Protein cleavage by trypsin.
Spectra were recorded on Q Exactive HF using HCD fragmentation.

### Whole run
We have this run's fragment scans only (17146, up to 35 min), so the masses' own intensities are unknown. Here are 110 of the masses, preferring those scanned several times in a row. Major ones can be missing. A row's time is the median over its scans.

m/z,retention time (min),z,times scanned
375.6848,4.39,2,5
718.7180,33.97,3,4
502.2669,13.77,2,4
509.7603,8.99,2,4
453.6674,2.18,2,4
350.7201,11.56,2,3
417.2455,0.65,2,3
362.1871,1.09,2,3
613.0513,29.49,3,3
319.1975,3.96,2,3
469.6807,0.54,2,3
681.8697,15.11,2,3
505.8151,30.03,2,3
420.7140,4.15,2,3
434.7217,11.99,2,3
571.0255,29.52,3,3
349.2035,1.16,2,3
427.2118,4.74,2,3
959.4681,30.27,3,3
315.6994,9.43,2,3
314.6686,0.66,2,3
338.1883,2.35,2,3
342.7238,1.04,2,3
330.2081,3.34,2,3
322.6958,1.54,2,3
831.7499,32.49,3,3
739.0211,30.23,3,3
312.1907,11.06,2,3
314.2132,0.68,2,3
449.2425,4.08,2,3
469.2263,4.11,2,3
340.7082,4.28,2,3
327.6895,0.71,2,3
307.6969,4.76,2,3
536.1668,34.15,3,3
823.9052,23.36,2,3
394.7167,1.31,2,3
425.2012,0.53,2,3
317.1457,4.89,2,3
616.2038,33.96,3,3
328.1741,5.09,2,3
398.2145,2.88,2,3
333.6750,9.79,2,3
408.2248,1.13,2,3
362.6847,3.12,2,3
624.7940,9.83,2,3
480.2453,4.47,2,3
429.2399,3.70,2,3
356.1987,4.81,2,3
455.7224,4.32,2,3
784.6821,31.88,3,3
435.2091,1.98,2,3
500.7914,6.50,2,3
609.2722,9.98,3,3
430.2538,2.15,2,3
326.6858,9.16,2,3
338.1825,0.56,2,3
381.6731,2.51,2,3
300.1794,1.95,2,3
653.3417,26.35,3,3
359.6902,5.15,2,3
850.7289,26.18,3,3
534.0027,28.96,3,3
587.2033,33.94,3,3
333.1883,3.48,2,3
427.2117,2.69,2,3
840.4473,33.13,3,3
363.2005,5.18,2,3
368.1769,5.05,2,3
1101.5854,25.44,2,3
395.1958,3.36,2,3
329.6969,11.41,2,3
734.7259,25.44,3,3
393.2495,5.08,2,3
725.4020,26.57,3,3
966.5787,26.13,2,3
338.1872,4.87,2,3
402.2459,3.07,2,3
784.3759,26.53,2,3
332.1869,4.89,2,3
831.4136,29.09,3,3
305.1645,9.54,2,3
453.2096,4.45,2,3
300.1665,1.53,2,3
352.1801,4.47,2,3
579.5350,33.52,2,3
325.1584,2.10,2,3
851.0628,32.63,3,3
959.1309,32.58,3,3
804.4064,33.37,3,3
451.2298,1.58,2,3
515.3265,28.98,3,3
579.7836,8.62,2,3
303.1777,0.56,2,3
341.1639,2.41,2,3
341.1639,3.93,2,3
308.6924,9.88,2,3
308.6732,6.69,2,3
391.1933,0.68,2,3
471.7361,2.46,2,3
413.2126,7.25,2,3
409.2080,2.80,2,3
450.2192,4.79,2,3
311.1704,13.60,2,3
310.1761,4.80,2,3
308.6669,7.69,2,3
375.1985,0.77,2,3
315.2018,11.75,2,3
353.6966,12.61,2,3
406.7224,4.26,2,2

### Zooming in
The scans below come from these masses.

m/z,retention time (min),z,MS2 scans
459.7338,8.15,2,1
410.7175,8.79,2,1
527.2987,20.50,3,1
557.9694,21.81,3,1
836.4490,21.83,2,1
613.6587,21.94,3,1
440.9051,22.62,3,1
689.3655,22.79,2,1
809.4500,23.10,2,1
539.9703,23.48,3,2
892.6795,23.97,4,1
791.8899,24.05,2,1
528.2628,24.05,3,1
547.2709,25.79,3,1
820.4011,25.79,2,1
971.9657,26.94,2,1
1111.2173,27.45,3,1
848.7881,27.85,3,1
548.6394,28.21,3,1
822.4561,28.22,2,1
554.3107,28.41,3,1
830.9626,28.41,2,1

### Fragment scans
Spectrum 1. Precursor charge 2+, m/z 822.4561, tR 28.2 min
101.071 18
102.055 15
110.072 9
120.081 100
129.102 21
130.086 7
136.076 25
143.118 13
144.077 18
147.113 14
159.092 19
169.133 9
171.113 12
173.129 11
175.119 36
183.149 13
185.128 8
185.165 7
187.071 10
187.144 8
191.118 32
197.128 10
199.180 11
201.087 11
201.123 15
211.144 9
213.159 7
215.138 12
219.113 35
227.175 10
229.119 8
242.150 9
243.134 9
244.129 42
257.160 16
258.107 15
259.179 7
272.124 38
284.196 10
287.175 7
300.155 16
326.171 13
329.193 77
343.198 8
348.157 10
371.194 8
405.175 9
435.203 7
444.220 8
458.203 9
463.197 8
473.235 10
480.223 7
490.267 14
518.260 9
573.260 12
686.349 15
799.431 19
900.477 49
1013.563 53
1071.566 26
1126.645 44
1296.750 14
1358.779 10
Matches:
* FAEGLLLTLLEDGPR, probability 90%
Matched peaks:
| m/z | ion |
|---|---|
| 102.055 | E immonium |
| 120.081 | F immonium |
| 143.118 | internal-GL-CO |
| 171.113 | internal-GL |
| 175.119 | y1+ |
| 187.071 | internal-EG |
| 187.144 | internal-LT-CO |
| 191.118 | a2+ |
| 197.128 | internal-LT-H2O |
| 199.180 | internal-LL-CO |
| 201.087 | internal-AE |
| 215.138 | internal-LT |
| 219.113 | b2+ |
| 227.175 | internal-LL |
| 243.134 | internal-LE |
| 258.107 | internal-AEG |
| 284.196 | internal-GLL |
| 300.155 | internal-EGL |
| 329.193 | y3+ |
| 348.157 | b3+ |
| 371.194 | internal-AEGL |
| 405.175 | b4+ |
| 444.220 | y4+ |
| 490.267 | a5+ |
| 518.260 | b5+ |
| 573.260 | y5+ |
| 686.349 | y6+ |
| 799.431 | y7+ |
| 900.477 | y8+ |
| 1013.563 | y9+ |
| 1126.645 | y10+ |
| 1296.750 | y12+ |

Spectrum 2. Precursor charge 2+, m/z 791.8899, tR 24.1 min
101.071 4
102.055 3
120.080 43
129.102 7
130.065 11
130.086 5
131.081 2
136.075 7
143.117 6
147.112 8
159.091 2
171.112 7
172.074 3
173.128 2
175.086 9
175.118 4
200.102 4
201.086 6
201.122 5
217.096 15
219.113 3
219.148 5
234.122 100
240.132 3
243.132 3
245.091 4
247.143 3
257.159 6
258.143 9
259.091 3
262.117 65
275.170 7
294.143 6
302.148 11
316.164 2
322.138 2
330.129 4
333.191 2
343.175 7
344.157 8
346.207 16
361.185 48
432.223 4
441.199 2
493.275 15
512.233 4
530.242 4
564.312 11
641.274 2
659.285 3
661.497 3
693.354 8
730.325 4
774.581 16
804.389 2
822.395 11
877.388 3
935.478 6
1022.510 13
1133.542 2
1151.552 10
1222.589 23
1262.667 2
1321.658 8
Matches:
* NFVAESIEEAFAQK, probability 50%
* NFVAESLEEAFAQK, probability 50%
The I/L forms fit the peaks equally well.
Matched peaks (best match):
| m/z | ion |
|---|---|
| 101.071 | Q immonium |
| 102.055 | E immonium |
| 120.080 | F immonium |
| 129.102 | y1-H2O+ |
| 130.086 | y1-NH3+ |
| 143.117 | internal-VA-CO |
| 147.112 | y1+ |
| 171.112 | internal-VA |
| 173.128 | internal-SI-CO |
| 200.102 | internal-AQ |
| 201.086 | internal-AE |
| 201.122 | internal-SI |
| 219.113 | internal-AF |
| 219.148 | internal-FV-CO |
| 234.122 | a2+ |
| 243.132 | internal-IE |
| 245.091 | b2-NH3+ |
| 247.143 | internal-FV |
| 257.159 | y2-H2O+ |
| 258.143 | y2-NH3+ |
| 259.091 | internal-EE |
| 262.117 | b2+ |
| 275.170 | y2+ |
| 330.129 | internal-EEA |
| 333.191 | a3+ |
| 343.175 | b3-H2O+ |
| 344.157 | b3-NH3+ |
| 346.207 | y3+ |
| 361.185 | b3+ |
| 432.223 | b4+ |
| 493.275 | y4+ |
| 564.312 | y5+ |
| 693.354 | y6+ |
| 804.389 | y7-H2O+ |
| 822.395 | y7+ |
| 935.478 | y8+ |
| 1022.510 | y9+ |
| 1133.542 | y10-H2O+ |
| 1151.552 | y10+ |
| 1222.589 | y11+ |
| 1321.658 | y12+ |

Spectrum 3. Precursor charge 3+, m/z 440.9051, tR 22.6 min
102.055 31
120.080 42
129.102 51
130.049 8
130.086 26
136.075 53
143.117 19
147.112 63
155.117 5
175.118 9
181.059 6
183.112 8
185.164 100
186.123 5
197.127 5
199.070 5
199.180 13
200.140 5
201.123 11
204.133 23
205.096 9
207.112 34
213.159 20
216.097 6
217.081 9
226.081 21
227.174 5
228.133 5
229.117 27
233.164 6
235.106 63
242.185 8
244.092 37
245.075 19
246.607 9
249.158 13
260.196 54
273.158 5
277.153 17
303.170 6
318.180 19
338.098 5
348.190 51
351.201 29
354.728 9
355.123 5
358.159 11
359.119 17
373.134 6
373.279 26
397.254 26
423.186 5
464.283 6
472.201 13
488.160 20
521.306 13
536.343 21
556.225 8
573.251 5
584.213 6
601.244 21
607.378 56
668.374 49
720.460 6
Matches:
* IDENEIAYLLK, probability 99%
Matched peaks:
| m/z | ion |
|---|---|
| 102.055 | E immonium |
| 129.102 | y1-H2O+ |
| 130.086 | y1-NH3+ |
| 136.075 | Y immonium |
| 147.112 | y1+ |
| 201.123 | a2+ |
| 229.117 | b2+ |
| 242.185 | y2-H2O+ |
| 260.196 | y2+ |
| 348.190 | internal-IAY |
| 355.123 | internal-ENE-H2O |
| 358.159 | b3+ |
| 359.119 | internal-DEN |
| 373.134 | internal-ENE |
| 373.279 | y3+ |
| 472.201 | b4+ |
| 488.160 | internal-DENE |
| 536.343 | y4+ |
| 573.251 | a5+ |
| 584.213 | b5-NH3+ |
| 601.244 | b5+ |
| 607.378 | y5+ |
| 720.460 | y6+ |

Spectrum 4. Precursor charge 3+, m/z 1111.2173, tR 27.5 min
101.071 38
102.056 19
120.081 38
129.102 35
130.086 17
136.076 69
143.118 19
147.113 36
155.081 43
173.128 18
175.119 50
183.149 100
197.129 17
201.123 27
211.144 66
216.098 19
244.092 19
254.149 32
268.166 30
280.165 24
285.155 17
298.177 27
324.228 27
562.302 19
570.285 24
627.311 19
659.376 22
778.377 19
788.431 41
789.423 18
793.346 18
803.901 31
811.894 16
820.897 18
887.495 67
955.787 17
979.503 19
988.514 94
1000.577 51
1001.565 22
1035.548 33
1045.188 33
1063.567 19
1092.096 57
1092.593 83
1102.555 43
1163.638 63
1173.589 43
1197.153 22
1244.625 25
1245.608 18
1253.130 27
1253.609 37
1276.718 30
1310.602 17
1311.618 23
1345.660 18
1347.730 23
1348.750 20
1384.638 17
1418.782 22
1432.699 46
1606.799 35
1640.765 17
Matches:
* ISPLGPFNGLDNGEDQEEAALYLVEELNKR via the M+1 peak, probability 90%
Matched peaks:
| m/z | ion |
|---|---|
| 101.071 | Q immonium |
| 102.056 | E immonium |
| 120.081 | F immonium |
| 136.076 | Y immonium |
| 173.128 | a2+ |
| 175.119 | y1+ |
| 201.123 | b2+ |
| 268.166 | internal-PLG |
| 280.165 | b3-H2O+ |
| 285.155 | internal-NGL |
| 298.177 | b3+ |
| 659.376 | y5+ |
| 788.431 | y6+ |
| 887.495 | y7+ |
| 1000.577 | y8+ |
| 1163.638 | y9+ |
| 1253.130 | y22++ |
| 1276.718 | y10+ |
| 1418.782 | y12+ |

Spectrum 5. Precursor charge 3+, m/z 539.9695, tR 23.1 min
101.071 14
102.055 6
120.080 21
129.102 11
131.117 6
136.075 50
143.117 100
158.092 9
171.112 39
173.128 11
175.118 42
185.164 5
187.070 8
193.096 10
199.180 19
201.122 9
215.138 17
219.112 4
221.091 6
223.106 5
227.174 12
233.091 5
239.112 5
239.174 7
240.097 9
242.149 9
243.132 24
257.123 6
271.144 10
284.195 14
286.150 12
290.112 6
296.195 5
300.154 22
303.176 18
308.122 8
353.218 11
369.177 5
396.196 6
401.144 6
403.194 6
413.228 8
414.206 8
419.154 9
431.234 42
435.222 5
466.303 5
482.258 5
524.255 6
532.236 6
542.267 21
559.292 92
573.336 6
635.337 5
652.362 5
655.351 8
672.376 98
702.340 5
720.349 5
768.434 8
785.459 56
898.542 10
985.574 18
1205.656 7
Matches:
* GLLEGYSILLQQQR, probability 99%
Matched peaks:
| m/z | ion |
|---|---|
| 101.071 | Q immonium |
| 102.055 | E immonium |
| 136.075 | Y immonium |
| 143.117 | a2+ |
| 158.092 | y1-NH3+ |
| 171.112 | b2+ |
| 173.128 | internal-SI-CO |
| 175.118 | y1+ |
| 187.070 | internal-EG |
| 193.096 | internal-GY-CO |
| 199.180 | internal-LL-CO |
| 201.122 | internal-SI |
| 215.138 | internal-LE-CO |
| 221.091 | internal-GY |
| 227.174 | internal-LL |
| 242.149 | internal-LQ |
| 243.132 | internal-LE |
| 257.123 | internal-QQ |
| 284.195 | b3+ |
| 286.150 | y2-NH3+ |
| 290.112 | internal-GYS-H2O |
| 300.154 | internal-LEG |
| 303.176 | y2+ |
| 308.122 | internal-GYS |
| 414.206 | y3-NH3+ |
| 431.234 | y3+ |
| 542.267 | y4-NH3+ |
| 559.292 | y4+ |
| 655.351 | y5-NH3+ |
| 672.376 | y5+ |
| 702.340 | b7-H2O+ |
| 720.349 | b7+ |
| 768.434 | y6-NH3+ |
| 785.459 | y6+ |
| 898.542 | y7+ |
| 985.574 | y8+ |
| 1205.656 | y10+ |

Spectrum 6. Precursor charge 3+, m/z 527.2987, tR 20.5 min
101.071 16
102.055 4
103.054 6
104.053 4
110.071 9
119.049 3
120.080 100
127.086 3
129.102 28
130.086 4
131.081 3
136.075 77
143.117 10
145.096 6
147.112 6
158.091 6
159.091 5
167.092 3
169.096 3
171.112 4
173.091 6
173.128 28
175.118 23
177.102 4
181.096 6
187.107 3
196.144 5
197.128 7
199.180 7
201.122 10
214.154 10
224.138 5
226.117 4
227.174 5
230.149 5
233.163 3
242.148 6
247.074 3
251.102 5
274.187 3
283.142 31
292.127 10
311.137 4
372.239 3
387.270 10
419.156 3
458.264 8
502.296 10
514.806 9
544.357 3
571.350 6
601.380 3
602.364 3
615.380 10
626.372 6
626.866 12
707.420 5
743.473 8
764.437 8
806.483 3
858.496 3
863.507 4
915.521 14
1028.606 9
Matches:
* FYQLLGDKLDIVR, probability 99%
Matched peaks:
| m/z | ion |
|---|---|
| 101.071 | Q immonium |
| 120.080 | F immonium |
| 136.075 | Y immonium |
| 143.117 | internal-LG-CO |
| 158.091 | y1-NH3+ |
| 171.112 | internal-LG |
| 175.118 | y1+ |
| 199.180 | internal-LL-CO |
| 214.154 | internal-QL-CO |
| 227.174 | internal-LL |
| 242.148 | internal-QL |
| 274.187 | y2+ |
| 283.142 | a2+ |
| 292.127 | internal-YQ |
| 311.137 | b2+ |
| 372.239 | y6++ |
| 387.270 | y3+ |
| 458.264 | y8++ |
| 502.296 | y4+ |
| 514.806 | y9++ |
| 571.350 | y10++ |
| 615.380 | y5+ |
| 626.372 | y11-H2O++ |
| 626.866 | y11-NH3++ |
| 743.473 | y6+ |
| 858.496 | y7+ |
| 915.521 | y8+ |
| 1028.606 | y9+ |

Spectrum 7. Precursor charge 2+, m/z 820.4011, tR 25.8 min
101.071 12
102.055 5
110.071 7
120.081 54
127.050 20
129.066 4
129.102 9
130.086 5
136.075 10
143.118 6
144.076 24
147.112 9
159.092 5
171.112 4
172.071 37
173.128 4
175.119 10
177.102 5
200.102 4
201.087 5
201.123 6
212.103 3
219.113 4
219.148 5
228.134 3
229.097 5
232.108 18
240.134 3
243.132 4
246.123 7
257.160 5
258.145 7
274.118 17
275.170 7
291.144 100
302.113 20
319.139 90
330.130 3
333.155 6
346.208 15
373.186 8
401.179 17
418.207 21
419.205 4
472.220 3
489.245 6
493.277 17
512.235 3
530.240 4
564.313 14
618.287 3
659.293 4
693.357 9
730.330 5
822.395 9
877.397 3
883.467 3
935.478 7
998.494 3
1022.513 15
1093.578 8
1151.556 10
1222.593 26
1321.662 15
Matches:
* (cam)-NFVAESIEEAFAQK, probability 75%
Matched peaks:
| m/z | ion |
|---|---|
| 101.071 | Q immonium |
| 102.055 | E immonium |
| 120.081 | F immonium |
| 129.102 | y1-H2O+ |
| 130.086 | y1-NH3+ |
| 143.118 | internal-VA-CO |
| 144.076 | a1+ |
| 147.112 | y1+ |
| 171.112 | internal-VA |
| 172.071 | b1+ |
| 173.128 | internal-SI-CO |
| 200.102 | internal-AQ |
| 201.087 | internal-AE |
| 201.123 | internal-SI |
| 219.113 | internal-AF |
| 243.132 | internal-IE |
| 257.160 | y2-H2O+ |
| 258.145 | y2-NH3+ |
| 275.170 | y2+ |
| 291.144 | a2+ |
| 302.113 | b2-NH3+ |
| 319.139 | b2+ |
| 330.130 | internal-EEA |
| 346.208 | y3+ |
| 401.179 | b3-NH3+ |
| 418.207 | b3+ |
| 472.220 | b4-NH3+ |
| 489.245 | b4+ |
| 493.277 | y4+ |
| 564.313 | y5+ |
| 618.287 | b5+ |
| 693.357 | y6+ |
| 822.395 | y7+ |
| 935.478 | y8+ |
| 1022.513 | y9+ |
| 1151.556 | y10+ |
| 1222.593 | y11+ |
| 1321.662 | y12+ |

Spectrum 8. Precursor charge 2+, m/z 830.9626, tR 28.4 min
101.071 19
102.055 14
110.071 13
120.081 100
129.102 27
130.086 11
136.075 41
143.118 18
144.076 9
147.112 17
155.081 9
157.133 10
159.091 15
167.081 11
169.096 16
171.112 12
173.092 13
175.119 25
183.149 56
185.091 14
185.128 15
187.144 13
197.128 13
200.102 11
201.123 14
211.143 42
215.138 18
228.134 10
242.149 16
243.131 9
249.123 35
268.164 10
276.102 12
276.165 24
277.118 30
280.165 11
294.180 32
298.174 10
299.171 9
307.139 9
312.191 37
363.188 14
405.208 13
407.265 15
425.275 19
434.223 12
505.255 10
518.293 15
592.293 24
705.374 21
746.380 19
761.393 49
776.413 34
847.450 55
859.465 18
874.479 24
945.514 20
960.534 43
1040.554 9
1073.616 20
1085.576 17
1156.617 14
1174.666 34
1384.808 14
Matches:
* FEPLTLLAALSAATDK, probability 99%
Matched peaks:
| m/z | ion |
|---|---|
| 102.055 | E immonium |
| 120.081 | F immonium |
| 129.102 | y1-H2O+ |
| 130.086 | y1-NH3+ |
| 147.112 | y1+ |
| 249.123 | a2+ |
| 277.118 | b2+ |
| 294.180 | internal-PLT-H2O |
| 312.191 | internal-PLT |
| 363.188 | y3+ |
| 425.275 | internal-PLTL |
| 434.223 | y4+ |
| 592.293 | y6+ |
| 705.374 | y7+ |
| 776.413 | y8+ |
| 847.450 | y9+ |
| 960.534 | y10+ |
| 1073.616 | y11+ |
| 1174.666 | y12+ |
| 1384.808 | y14+ |
Apparently also in the isolation window: VGYQAQVIPSILAGM(ox)ALGWIETR/3 at m/z 830.45, with y1+ 175.119, y2+ 276.165, y3+ 405.208, y4+ 518.293, b7+ 746.380, y6+ 761.393, b8+ 859.465, y7+ 874.479, y8+ 945.514

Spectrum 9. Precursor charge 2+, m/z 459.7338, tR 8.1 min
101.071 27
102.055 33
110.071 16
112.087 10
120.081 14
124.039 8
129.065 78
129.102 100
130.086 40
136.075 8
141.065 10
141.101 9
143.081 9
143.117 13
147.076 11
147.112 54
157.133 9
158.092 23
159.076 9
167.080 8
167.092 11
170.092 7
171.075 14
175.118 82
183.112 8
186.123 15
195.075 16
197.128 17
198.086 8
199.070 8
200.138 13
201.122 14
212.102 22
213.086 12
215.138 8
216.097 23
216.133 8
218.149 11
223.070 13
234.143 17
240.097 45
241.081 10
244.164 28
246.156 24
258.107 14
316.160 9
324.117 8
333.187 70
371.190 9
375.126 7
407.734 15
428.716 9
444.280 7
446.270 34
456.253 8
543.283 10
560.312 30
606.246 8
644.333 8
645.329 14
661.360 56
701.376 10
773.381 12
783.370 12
Matches:
* EQTNISAR, probability 99%
Matched peaks:
| m/z | ion |
|---|---|
| 101.071 | Q immonium |
| 102.055 | a1+ |
| 112.087 | R-NH3 immonium |
| 158.092 | y1-NH3+ |
| 175.118 | y1+ |
| 240.097 | b2-H2O+ |
| 241.081 | b2-NH3+ |
| 246.156 | y2+ |
| 258.107 | b2+ |
| 316.160 | y3-NH3+ |
| 333.187 | y3+ |
| 446.270 | y4+ |
| 543.283 | y5-NH3+ |
| 560.312 | y5+ |
| 644.333 | y6-NH3+ |
| 661.360 | y6+ |

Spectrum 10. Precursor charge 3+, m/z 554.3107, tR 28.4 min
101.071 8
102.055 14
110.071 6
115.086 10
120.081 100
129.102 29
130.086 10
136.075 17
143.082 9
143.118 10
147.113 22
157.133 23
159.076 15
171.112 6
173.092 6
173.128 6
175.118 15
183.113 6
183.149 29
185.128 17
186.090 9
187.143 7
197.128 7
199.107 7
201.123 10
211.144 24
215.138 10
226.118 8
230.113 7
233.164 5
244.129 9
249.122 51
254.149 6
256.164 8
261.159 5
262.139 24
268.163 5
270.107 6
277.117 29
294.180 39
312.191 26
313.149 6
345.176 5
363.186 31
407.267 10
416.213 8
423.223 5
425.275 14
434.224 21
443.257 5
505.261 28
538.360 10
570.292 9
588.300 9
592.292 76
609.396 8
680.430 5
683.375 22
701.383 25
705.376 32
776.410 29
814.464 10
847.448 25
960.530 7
Same neutral mass as scan 8, in a different charge state and at about the same time. Recurring here: scan 8's y1+, y3+, y4+, y6+, y7+, y8+, y9+ and y10+.
Matches:
* FEPLTLLAALSAATDK, probability 99%
Matched peaks:
| m/z | ion |
|---|---|
| 102.055 | E immonium |
| 115.086 | internal-AA-CO |
| 120.081 | F immonium |
| 129.102 | y1-H2O+ |
| 130.086 | y1-NH3+ |
| 143.082 | internal-AA |
| 147.113 | y1+ |
| 157.133 | internal-LA-CO |
| 159.076 | internal-SA |
| 173.092 | y3-H2O++ |
| 173.128 | internal-LS-CO |
| 183.113 | internal-LS-H2O |
| 183.149 | internal-PL-CO |
| 185.128 | internal-LA |
| 187.143 | internal-LT-CO |
| 197.128 | internal-LT-H2O |
| 201.123 | internal-LS |
| 211.144 | internal-PL |
| 215.138 | internal-LT |
| 230.113 | internal-SAA |
| 244.129 | y2-H2O+ |
| 249.122 | a2+ |
| 256.164 | internal-LAA |
| 262.139 | y2+ |
| 277.117 | b2+ |
| 294.180 | internal-PLT-H2O |
| 312.191 | internal-PLT |
| 345.176 | y3-H2O+ |
| 363.186 | y3+ |
| 416.213 | y4-H2O+ |
| 425.275 | internal-PLTL |
| 434.224 | y4+ |
| 505.261 | y5+ |
| 538.360 | internal-PLTLL |
| 570.292 | b5-H2O+ |
| 588.300 | b5+ |
| 592.292 | y6+ |
| 609.396 | internal-PLTLLA |
| 683.375 | b6-H2O+ |
| 701.383 | b6+ |
| 705.376 | y7+ |
| 776.410 | y8+ |
| 814.464 | b7+ |
| 847.448 | y9+ |
| 960.530 | y10+ |

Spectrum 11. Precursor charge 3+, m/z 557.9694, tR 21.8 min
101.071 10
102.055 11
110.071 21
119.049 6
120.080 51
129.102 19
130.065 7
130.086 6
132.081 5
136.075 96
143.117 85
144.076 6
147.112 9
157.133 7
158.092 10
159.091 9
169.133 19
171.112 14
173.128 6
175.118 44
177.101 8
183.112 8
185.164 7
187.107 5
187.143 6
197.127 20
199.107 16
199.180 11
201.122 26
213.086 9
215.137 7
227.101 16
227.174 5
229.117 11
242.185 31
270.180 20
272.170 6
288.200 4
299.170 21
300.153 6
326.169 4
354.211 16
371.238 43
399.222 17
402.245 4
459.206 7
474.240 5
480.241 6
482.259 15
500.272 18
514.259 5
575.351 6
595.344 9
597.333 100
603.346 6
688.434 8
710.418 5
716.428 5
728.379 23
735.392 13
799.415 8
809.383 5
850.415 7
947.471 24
Matches:
* (cam)-LVETLDAYIPEPVR, probability 90%
Matched peaks:
| m/z | ion |
|---|---|
| 102.055 | E immonium |
| 136.075 | Y immonium |
| 143.117 | a1+ |
| 158.092 | y1-NH3+ |
| 169.133 | internal-PV-CO |
| 171.112 | b1+ |
| 175.118 | y1+ |
| 187.143 | internal-TL-CO |
| 197.127 | internal-PV |
| 199.107 | internal-PE-CO |
| 201.122 | internal-VE-CO |
| 215.137 | internal-TL |
| 227.101 | internal-PE |
| 229.117 | internal-VE |
| 242.185 | a2+ |
| 270.180 | b2+ |
| 299.170 | y5++ |
| 300.153 | internal-LDA |
| 326.169 | internal-EPV |
| 354.211 | y3-NH3+ |
| 371.238 | y3+ |
| 399.222 | b3+ |
| 459.206 | internal-ETLD |
| 482.259 | b4-H2O+ |
| 500.272 | b4+ |
| 595.344 | b5-H2O+ |
| 597.333 | y5+ |
| 710.418 | y6+ |
| 728.379 | b6+ |
| 799.415 | b7+ |

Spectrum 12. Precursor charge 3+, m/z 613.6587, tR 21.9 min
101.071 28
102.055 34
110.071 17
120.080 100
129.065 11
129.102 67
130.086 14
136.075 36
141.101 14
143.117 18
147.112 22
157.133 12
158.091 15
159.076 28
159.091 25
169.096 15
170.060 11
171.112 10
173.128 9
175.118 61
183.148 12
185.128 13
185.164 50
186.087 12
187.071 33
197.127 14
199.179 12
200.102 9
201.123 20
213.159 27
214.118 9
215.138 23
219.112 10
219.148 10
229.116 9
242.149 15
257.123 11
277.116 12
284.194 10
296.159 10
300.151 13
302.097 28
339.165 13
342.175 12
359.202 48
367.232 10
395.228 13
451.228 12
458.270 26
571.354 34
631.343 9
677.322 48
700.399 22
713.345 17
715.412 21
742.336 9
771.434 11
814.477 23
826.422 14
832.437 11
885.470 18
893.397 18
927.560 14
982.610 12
Matches:
* DADLQQALVNAELVPSR, probability 99%
Matched peaks:
| m/z | ion |
|---|---|
| 101.071 | Q immonium |
| 102.055 | E immonium |
| 158.091 | y1-NH3+ |
| 159.076 | a2+ |
| 175.118 | y1+ |
| 187.071 | b2+ |
| 284.194 | internal-ALV |
| 302.097 | b3+ |
| 342.175 | y3-NH3+ |
| 359.202 | y3+ |
| 458.270 | y4+ |
| 571.354 | y5+ |
| 700.399 | y6+ |
| 742.336 | b7+ |
| 771.434 | y7+ |
| 885.470 | y8+ |

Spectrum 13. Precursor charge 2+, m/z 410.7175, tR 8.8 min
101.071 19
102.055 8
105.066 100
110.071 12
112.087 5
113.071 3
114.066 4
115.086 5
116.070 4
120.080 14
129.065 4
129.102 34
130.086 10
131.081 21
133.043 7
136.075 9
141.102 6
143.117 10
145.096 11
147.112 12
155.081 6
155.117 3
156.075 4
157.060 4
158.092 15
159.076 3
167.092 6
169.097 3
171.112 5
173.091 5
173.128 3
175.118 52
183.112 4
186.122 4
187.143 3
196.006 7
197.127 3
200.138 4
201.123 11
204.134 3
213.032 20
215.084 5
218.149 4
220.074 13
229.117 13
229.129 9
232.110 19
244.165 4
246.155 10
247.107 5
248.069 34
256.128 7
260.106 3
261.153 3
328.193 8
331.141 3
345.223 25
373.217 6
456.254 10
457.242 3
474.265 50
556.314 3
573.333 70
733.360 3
Matches: no confident match

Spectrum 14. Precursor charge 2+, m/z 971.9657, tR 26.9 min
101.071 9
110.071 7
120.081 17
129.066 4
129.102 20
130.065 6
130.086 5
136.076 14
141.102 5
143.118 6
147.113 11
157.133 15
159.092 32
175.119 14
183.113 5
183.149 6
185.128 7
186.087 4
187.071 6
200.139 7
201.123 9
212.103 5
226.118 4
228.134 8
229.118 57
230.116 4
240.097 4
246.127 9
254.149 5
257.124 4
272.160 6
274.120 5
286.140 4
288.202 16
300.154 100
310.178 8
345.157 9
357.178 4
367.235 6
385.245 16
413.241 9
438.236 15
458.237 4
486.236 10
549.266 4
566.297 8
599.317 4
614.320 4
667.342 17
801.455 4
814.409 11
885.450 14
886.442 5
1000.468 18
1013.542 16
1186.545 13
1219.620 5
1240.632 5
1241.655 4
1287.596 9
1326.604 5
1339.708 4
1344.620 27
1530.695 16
Matches:
* IDAIWGTWDAFTQGAYK, probability 99%
Matched peaks:
| m/z | ion |
|---|---|
| 101.071 | Q immonium |
| 120.081 | F immonium |
| 129.066 | internal-GA |
| 129.102 | y1-H2O+ |
| 130.086 | y1-NH3+ |
| 136.076 | Y immonium |
| 147.113 | y1+ |
| 157.133 | internal-AI-CO |
| 159.092 | W immonium |
| 185.128 | internal-AI |
| 186.087 | internal-QG |
| 187.071 | internal-DA |
| 201.123 | a2+ |
| 229.118 | b2+ |
| 257.124 | internal-QGA |
| 272.160 | a3+ |
| 300.154 | b3+ |
| 310.178 | y2+ |
| 345.157 | internal-WGT |
| 385.245 | a4+ |
| 413.241 | b4+ |
| 438.236 | y4+ |
| 458.237 | internal-IWGT |
| 486.236 | internal-DAIW |
| 549.266 | y5-NH3+ |
| 566.297 | y5+ |
| 599.317 | b5+ |
| 667.342 | y6+ |
| 814.409 | y7+ |
| 885.450 | y8+ |
| 1000.468 | y9+ |
| 1186.545 | y10+ |
| 1287.596 | y11+ |
| 1326.604 | y12-H2O+ |
| 1344.620 | y12+ |
| 1530.695 | y13+ |

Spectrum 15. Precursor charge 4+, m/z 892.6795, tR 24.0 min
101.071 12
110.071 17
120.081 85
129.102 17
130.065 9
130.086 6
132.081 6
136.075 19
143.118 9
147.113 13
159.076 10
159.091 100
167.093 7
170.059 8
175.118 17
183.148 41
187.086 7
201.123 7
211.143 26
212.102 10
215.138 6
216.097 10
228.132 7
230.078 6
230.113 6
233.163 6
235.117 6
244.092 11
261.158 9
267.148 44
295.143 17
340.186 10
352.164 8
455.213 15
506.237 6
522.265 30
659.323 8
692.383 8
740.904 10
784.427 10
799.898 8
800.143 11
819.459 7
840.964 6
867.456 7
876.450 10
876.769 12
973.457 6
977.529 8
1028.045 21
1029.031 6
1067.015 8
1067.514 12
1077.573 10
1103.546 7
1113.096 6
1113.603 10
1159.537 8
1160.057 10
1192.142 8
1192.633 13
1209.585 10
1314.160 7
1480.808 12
Matches:
* GEWPLEDNPLVNAPH(cam)VQAELVNDWQHPYSR, probability 25%
Matched peaks:
| m/z | ion |
|---|---|
| 101.071 | Q immonium |
| 110.071 | H immonium |
| 136.075 | Y immonium |
| 159.076 | a2+ |
| 159.091 | W immonium |
| 175.118 | y1+ |
| 340.186 | internal-PLE |
| 455.213 | internal-PLED |
| 522.265 | y4+ |
| 659.323 | y5+ |
| 876.450 | y22+++ |
| 973.457 | y7+ |
| 1067.015 | y17++ |
| 1067.514 | y17++ iso1 |
| 1159.537 | y19++ |
| 1314.160 | y22++ |

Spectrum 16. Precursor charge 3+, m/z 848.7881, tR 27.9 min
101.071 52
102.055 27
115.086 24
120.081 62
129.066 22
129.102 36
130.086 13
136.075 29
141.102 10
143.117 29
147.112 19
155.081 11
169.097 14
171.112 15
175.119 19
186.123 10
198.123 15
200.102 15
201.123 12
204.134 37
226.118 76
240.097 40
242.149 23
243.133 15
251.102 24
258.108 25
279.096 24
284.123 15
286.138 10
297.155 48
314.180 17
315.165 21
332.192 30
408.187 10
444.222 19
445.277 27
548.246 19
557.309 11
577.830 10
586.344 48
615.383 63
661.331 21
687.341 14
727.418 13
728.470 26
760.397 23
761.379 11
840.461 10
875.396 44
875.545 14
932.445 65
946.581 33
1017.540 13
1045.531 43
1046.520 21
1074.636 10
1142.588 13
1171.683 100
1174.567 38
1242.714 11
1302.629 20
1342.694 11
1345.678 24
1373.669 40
Matches:
* FREDIVDGLEQAPQAFIGLLQGK, probability 99%
Matched peaks:
| m/z | ion |
|---|---|
| 101.071 | Q immonium |
| 102.055 | E immonium |
| 120.081 | F immonium |
| 129.102 | y1-H2O+ |
| 130.086 | y1-NH3+ |
| 141.102 | internal-AP-CO |
| 143.117 | internal-GL-CO |
| 147.112 | y1+ |
| 169.097 | internal-AP |
| 171.112 | internal-GL |
| 186.123 | y2-H2O+ |
| 198.123 | internal-PQ-CO |
| 200.102 | internal-QA |
| 204.134 | y2+ |
| 226.118 | internal-PQ |
| 240.097 | internal-EQ-H2O |
| 242.149 | internal-LQ |
| 243.133 | internal-LE |
| 258.108 | internal-EQ |
| 286.138 | internal-DGL |
| 297.155 | internal-QAP |
| 314.180 | y3-H2O+ |
| 315.165 | y3-NH3+ |
| 332.192 | y3+ |
| 444.222 | internal-PQAF |
| 445.277 | y4+ |
| 548.246 | b4+ |
| 557.309 | internal-PQAFI |
| 577.830 | y11-NH3++ |
| 586.344 | y11++ |
| 615.383 | y6+ |
| 661.331 | b5+ |
| 687.341 | b12++ |
| 728.470 | y7+ |
| 760.397 | b6+ |
| 875.545 | y8+ |
| 932.445 | b8+ |
| 946.581 | y9+ |
| 1017.540 | a9+ |
| 1045.531 | b9+ |
| 1074.636 | y10+ |
| 1171.683 | y11+ |
| 1174.567 | b10+ |
| 1242.714 | y12+ |
| 1302.629 | b11+ |
| 1345.678 | a12+ |
| 1373.669 | b12+ |

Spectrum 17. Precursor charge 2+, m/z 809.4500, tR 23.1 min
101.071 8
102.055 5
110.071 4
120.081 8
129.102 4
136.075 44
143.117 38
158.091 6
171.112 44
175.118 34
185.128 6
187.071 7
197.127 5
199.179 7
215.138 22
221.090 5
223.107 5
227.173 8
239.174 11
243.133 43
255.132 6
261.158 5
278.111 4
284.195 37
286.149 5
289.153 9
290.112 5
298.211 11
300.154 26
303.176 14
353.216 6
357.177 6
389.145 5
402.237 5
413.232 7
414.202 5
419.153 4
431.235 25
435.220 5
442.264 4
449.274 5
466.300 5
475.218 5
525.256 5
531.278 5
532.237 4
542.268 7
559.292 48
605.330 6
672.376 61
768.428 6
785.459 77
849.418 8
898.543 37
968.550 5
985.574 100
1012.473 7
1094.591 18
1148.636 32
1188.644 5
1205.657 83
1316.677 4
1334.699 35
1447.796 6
The same neutral mass as scan 5, at another charge and at about the same time. The peaks in common include that scan's y2+, y3+, y4+, y5+, y6+, y7+, y8+ and y10+.
Matches:
* GLLEGYSILLQQQR, probability 99%
Matched peaks:
| m/z | ion |
|---|---|
| 101.071 | Q immonium |
| 102.055 | E immonium |
| 136.075 | Y immonium |
| 143.117 | a2+ |
| 158.091 | y1-NH3+ |
| 171.112 | b2+ |
| 175.118 | y1+ |
| 187.071 | internal-EG |
| 199.179 | internal-LL-CO |
| 215.138 | internal-LE-CO |
| 221.090 | internal-GY |
| 227.173 | internal-LL |
| 243.133 | internal-LE |
| 284.195 | b3+ |
| 286.149 | y2-NH3+ |
| 300.154 | internal-LEG |
| 303.176 | y2+ |
| 431.235 | y3+ |
| 542.268 | y4-NH3+ |
| 559.292 | y4+ |
| 672.376 | y5+ |
| 768.428 | y6-NH3+ |
| 785.459 | y6+ |
| 898.543 | y7+ |
| 968.550 | y8-NH3+ |
| 985.574 | y8+ |
| 1148.636 | y9+ |
| 1205.657 | y10+ |
| 1334.699 | y11+ |

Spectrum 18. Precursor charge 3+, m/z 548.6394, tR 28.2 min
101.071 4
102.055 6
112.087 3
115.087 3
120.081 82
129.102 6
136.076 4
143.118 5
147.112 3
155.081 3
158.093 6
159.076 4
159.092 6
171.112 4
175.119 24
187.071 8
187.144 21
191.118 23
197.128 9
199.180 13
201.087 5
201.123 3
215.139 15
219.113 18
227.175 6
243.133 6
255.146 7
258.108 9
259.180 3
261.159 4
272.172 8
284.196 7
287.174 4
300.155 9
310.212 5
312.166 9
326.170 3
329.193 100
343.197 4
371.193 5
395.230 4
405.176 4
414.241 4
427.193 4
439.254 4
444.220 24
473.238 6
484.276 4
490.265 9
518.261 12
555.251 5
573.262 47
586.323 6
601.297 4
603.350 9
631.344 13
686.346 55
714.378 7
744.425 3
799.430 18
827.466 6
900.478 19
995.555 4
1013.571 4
The same neutral mass as scan 1, in a different charge state and at about the same time. Shared peaks include scan 1's b5+, y1+, y3+, y4+, y5+, y6+, y7+ and y8+.
Matches:
* FAEGLLLTLLEDGPR, probability 99%
Matched peaks:
| m/z | ion |
|---|---|
| 102.055 | E immonium |
| 112.087 | R-NH3 immonium |
| 120.081 | F immonium |
| 143.118 | internal-GL-CO |
| 155.081 | internal-GP |
| 158.093 | y1-NH3+ |
| 159.076 | internal-EG-CO |
| 171.112 | internal-GL |
| 175.119 | y1+ |
| 187.071 | internal-EG |
| 187.144 | internal-LT-CO |
| 191.118 | a2+ |
| 197.128 | internal-LT-H2O |
| 199.180 | internal-LL-CO |
| 201.087 | internal-AE |
| 215.139 | internal-LT |
| 219.113 | b2+ |
| 227.175 | internal-LL |
| 243.133 | internal-LE |
| 255.146 | y2-NH3+ |
| 258.108 | internal-AEG |
| 272.172 | y2+ |
| 284.196 | internal-GLL |
| 300.155 | internal-EGL |
| 312.166 | y3-NH3+ |
| 329.193 | y3+ |
| 371.193 | internal-AEGL |
| 405.176 | b4+ |
| 427.193 | y4-NH3+ |
| 444.220 | y4+ |
| 490.265 | a5+ |
| 518.261 | b5+ |
| 555.251 | y5-H2O+ |
| 573.262 | y5+ |
| 603.350 | a6+ |
| 631.344 | b6+ |
| 686.346 | y6+ |
| 744.425 | b7+ |
| 799.430 | y7+ |
| 827.466 | b8-H2O+ |
| 900.478 | y8+ |
| 995.555 | y9-H2O+ |

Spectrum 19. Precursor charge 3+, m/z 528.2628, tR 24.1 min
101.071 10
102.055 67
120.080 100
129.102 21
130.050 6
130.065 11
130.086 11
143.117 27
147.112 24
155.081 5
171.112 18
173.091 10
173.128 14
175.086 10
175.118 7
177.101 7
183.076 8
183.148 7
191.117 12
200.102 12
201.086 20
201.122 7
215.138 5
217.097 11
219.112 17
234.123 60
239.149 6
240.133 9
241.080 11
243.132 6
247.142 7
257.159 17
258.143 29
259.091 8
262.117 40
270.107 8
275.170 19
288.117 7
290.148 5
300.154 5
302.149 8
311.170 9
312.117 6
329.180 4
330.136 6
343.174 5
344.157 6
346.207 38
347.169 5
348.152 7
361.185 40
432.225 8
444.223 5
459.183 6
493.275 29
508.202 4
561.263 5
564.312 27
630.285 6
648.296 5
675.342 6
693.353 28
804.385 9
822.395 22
Matches:
* NFVAESIEEAFAQK, probability 50%
* NFVAESLEEAFAQK, probability 50%
The I/L forms fit the peaks equally well.
Matched peaks (best match):
| m/z | ion |
|---|---|
| 101.071 | Q immonium |
| 102.055 | E immonium |
| 120.080 | F immonium |
| 129.102 | y1-H2O+ |
| 130.086 | y1-NH3+ |
| 143.117 | internal-VA-CO |
| 147.112 | y1+ |
| 171.112 | internal-VA |
| 173.091 | internal-AE-CO |
| 173.128 | internal-SI-CO |
| 183.076 | internal-AE-H2O |
| 191.117 | internal-AF-CO |
| 200.102 | internal-AQ |
| 201.086 | internal-AE |
| 201.122 | internal-SI |
| 215.138 | internal-IE-CO |
| 219.112 | internal-AF |
| 234.123 | a2+ |
| 241.080 | internal-EE-H2O |
| 243.132 | internal-IE |
| 247.142 | y4++ |
| 257.159 | y2-H2O+ |
| 258.143 | y2-NH3+ |
| 259.091 | internal-EE |
| 262.117 | b2+ |
| 270.107 | internal-AES-H2O |
| 275.170 | y2+ |
| 288.117 | internal-AES |
| 290.148 | internal-AFA |
| 300.154 | internal-VAE |
| 329.180 | y3-NH3+ |
| 343.174 | b3-H2O+ |
| 344.157 | b3-NH3+ |
| 346.207 | y3+ |
| 347.169 | internal-FAQ |
| 348.152 | internal-EAF |
| 361.185 | b3+ |
| 432.225 | b4+ |
| 493.275 | y4+ |
| 561.263 | b5+ |
| 564.312 | y5+ |
| 630.285 | b6-H2O+ |
| 648.296 | b6+ |
| 675.342 | y6-H2O+ |
| 693.353 | y6+ |
| 804.385 | y7-H2O+ |
| 822.395 | y7+ |

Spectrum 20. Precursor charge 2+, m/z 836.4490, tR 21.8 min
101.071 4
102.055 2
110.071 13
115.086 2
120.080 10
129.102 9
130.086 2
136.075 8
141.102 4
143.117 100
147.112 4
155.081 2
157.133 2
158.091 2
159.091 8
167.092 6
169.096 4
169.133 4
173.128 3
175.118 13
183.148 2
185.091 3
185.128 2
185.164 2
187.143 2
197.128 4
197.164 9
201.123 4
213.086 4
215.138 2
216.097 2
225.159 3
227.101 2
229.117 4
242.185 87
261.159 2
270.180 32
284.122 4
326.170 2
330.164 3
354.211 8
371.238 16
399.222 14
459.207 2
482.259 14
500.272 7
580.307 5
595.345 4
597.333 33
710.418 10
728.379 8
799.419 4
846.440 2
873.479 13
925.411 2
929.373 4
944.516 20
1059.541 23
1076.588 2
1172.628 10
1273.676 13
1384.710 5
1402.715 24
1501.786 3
Same neutral mass as scan 11, at another charge and at about the same time. Shared peaks include scan 11's b3+, b4+, b6+, b7+, y1+, y3+, y5+ and y6+.
Matches:
* (cam)-LVETLDAYIPEPVR, probability 85%
Matched peaks:
| m/z | ion |
|---|---|
| 102.055 | E immonium |
| 136.075 | Y immonium |
| 143.117 | a1+ |
| 158.091 | y1-NH3+ |
| 169.133 | internal-PV-CO |
| 175.118 | y1+ |
| 187.143 | internal-TL-CO |
| 197.128 | internal-PV |
| 201.123 | internal-VE-CO |
| 215.138 | internal-TL |
| 227.101 | internal-PE |
| 229.117 | internal-VE |
| 242.185 | a2+ |
| 270.180 | b2+ |
| 326.170 | internal-EPV |
| 330.164 | internal-VET |
| 354.211 | y3-NH3+ |
| 371.238 | y3+ |
| 399.222 | b3+ |
| 459.207 | internal-ETLD |
| 482.259 | b4-H2O+ |
| 500.272 | b4+ |
| 580.307 | y5-NH3+ |
| 595.345 | b5-H2O+ |
| 597.333 | y5+ |
| 710.418 | y6+ |
| 728.379 | b6+ |
| 799.419 | b7+ |
| 873.479 | y7+ |
| 944.516 | y8+ |
| 1059.541 | y9+ |
| 1273.676 | y11+ |
| 1384.710 | y12-H2O+ |
| 1402.715 | y12+ |
| 1501.786 | y13+ |

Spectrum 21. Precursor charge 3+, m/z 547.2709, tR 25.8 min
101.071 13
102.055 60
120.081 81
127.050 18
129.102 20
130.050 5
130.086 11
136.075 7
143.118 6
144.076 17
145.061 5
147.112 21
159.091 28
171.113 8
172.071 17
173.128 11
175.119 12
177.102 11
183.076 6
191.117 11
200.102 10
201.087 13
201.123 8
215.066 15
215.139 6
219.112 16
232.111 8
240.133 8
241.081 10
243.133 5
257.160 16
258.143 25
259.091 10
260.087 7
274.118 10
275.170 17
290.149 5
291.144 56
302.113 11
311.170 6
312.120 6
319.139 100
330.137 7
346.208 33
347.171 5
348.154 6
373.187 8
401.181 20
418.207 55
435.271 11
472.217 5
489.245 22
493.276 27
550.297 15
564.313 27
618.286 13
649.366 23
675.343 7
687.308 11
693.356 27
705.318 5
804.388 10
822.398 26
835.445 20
Matches:
* (cam)-NFVAESIEEAFAQK, probability 85%
Matched peaks:
| m/z | ion |
|---|---|
| 101.071 | Q immonium |
| 102.055 | E immonium |
| 120.081 | F immonium |
| 129.102 | y1-H2O+ |
| 130.086 | y1-NH3+ |
| 143.118 | internal-VA-CO |
| 144.076 | a1+ |
| 147.112 | y1+ |
| 171.113 | internal-VA |
| 172.071 | b1+ |
| 173.128 | internal-SI-CO |
| 183.076 | internal-AE-H2O |
| 191.117 | internal-AF-CO |
| 200.102 | internal-AQ |
| 201.087 | internal-AE |
| 201.123 | internal-SI |
| 215.139 | internal-IE-CO |
| 219.112 | internal-AF |
| 241.081 | internal-EE-H2O |
| 243.133 | internal-IE |
| 257.160 | y2-H2O+ |
| 258.143 | y2-NH3+ |
| 259.091 | internal-EE |
| 275.170 | y2+ |
| 290.149 | internal-AFA |
| 291.144 | a2+ |
| 302.113 | b2-NH3+ |
| 319.139 | b2+ |
| 346.208 | y3+ |
| 347.171 | internal-FAQ |
| 348.154 | internal-EAF |
| 401.181 | b3-NH3+ |
| 418.207 | b3+ |
| 472.217 | b4-NH3+ |
| 489.245 | b4+ |
| 493.276 | y4+ |
| 564.313 | y5+ |
| 618.286 | b5+ |
| 675.343 | y6-H2O+ |
| 687.308 | b6-H2O+ |
| 693.356 | y6+ |
| 705.318 | b6+ |
| 804.388 | y7-H2O+ |
| 822.398 | y7+ |

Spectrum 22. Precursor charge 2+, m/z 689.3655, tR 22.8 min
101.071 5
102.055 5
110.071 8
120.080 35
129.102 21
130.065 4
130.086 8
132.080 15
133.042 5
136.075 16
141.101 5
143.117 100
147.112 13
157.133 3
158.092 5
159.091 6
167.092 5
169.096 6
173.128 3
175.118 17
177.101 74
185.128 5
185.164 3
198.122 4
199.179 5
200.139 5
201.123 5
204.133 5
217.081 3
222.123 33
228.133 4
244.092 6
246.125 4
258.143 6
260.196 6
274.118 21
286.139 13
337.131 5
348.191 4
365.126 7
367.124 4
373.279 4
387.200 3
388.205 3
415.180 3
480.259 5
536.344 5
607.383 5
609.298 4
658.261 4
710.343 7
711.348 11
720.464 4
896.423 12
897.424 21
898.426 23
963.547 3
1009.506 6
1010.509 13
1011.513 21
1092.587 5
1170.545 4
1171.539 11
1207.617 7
Compared with scan 3, this peptide measures about 57.02 Da heavier. Recurring here: scan 3's y1+, y2+, y3+, y4+, y5+ and y6+. Moved by the same mass: scan 3's b2+ to 286.139, b3+ to 415.180, b5+ to 658.261.
Matches:
* (cam)-IDENEIAYLLK, probability 70%
Matched peaks:
| m/z | ion |
|---|---|
| 102.055 | E immonium |
| 129.102 | y1-H2O+ |
| 130.086 | y1-NH3+ |
| 136.075 | Y immonium |
| 143.117 | a1+ |
| 147.112 | y1+ |
| 258.143 | a2+ |
| 260.196 | y2+ |
| 286.139 | b2+ |
| 348.191 | internal-IAY |
| 373.279 | y3+ |
| 415.180 | b3+ |
| 536.344 | y4+ |
| 607.383 | y5+ |
| 658.261 | b5+ |
| 720.464 | y6+ |
| 963.547 | y8+ |
| 1092.587 | y9+ |
| 1207.617 | y10+ |

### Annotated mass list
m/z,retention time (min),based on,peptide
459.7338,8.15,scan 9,EQTNISAR
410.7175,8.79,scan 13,unknown
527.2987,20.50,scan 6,FYQLLGDKLDIVR
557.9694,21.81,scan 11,(cam)-LVETLDAYIPEPVR
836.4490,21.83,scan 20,(cam)-LVETLDAYIPEPVR
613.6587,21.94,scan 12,DADLQQALVNAELVPSR
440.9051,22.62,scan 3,IDENEIAYLLK
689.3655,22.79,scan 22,(cam)-IDENEIAYLLK (uncertain)
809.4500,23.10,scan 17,GLLEGYSILLQQQR
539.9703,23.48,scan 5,GLLEGYSILLQQQR
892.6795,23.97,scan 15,GEWPLEDNPLVNAPH(cam)VQAELVNDWQHPYSR (only a guess)
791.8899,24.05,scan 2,NFVAESIEEAFAQK (I or L uncertain)
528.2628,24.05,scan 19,NFVAESIEEAFAQK (I or L uncertain)
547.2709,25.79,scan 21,(cam)-NFVAESIEEAFAQK
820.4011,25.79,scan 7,(cam)-NFVAESIEEAFAQK (uncertain)
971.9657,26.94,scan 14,IDAIWGTWDAFTQGAYK
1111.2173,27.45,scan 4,ISPLGPFNGLDNGEDQEEAALYLVEELNKR via the M+1 peak
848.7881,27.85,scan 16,FREDIVDGLEQAPQAFIGLLQGK
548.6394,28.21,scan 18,FAEGLLLTLLEDGPR
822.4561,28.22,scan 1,FAEGLLLTLLEDGPR
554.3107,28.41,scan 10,FEPLTLLAALSAATDK
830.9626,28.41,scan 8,FEPLTLLAALSAATDK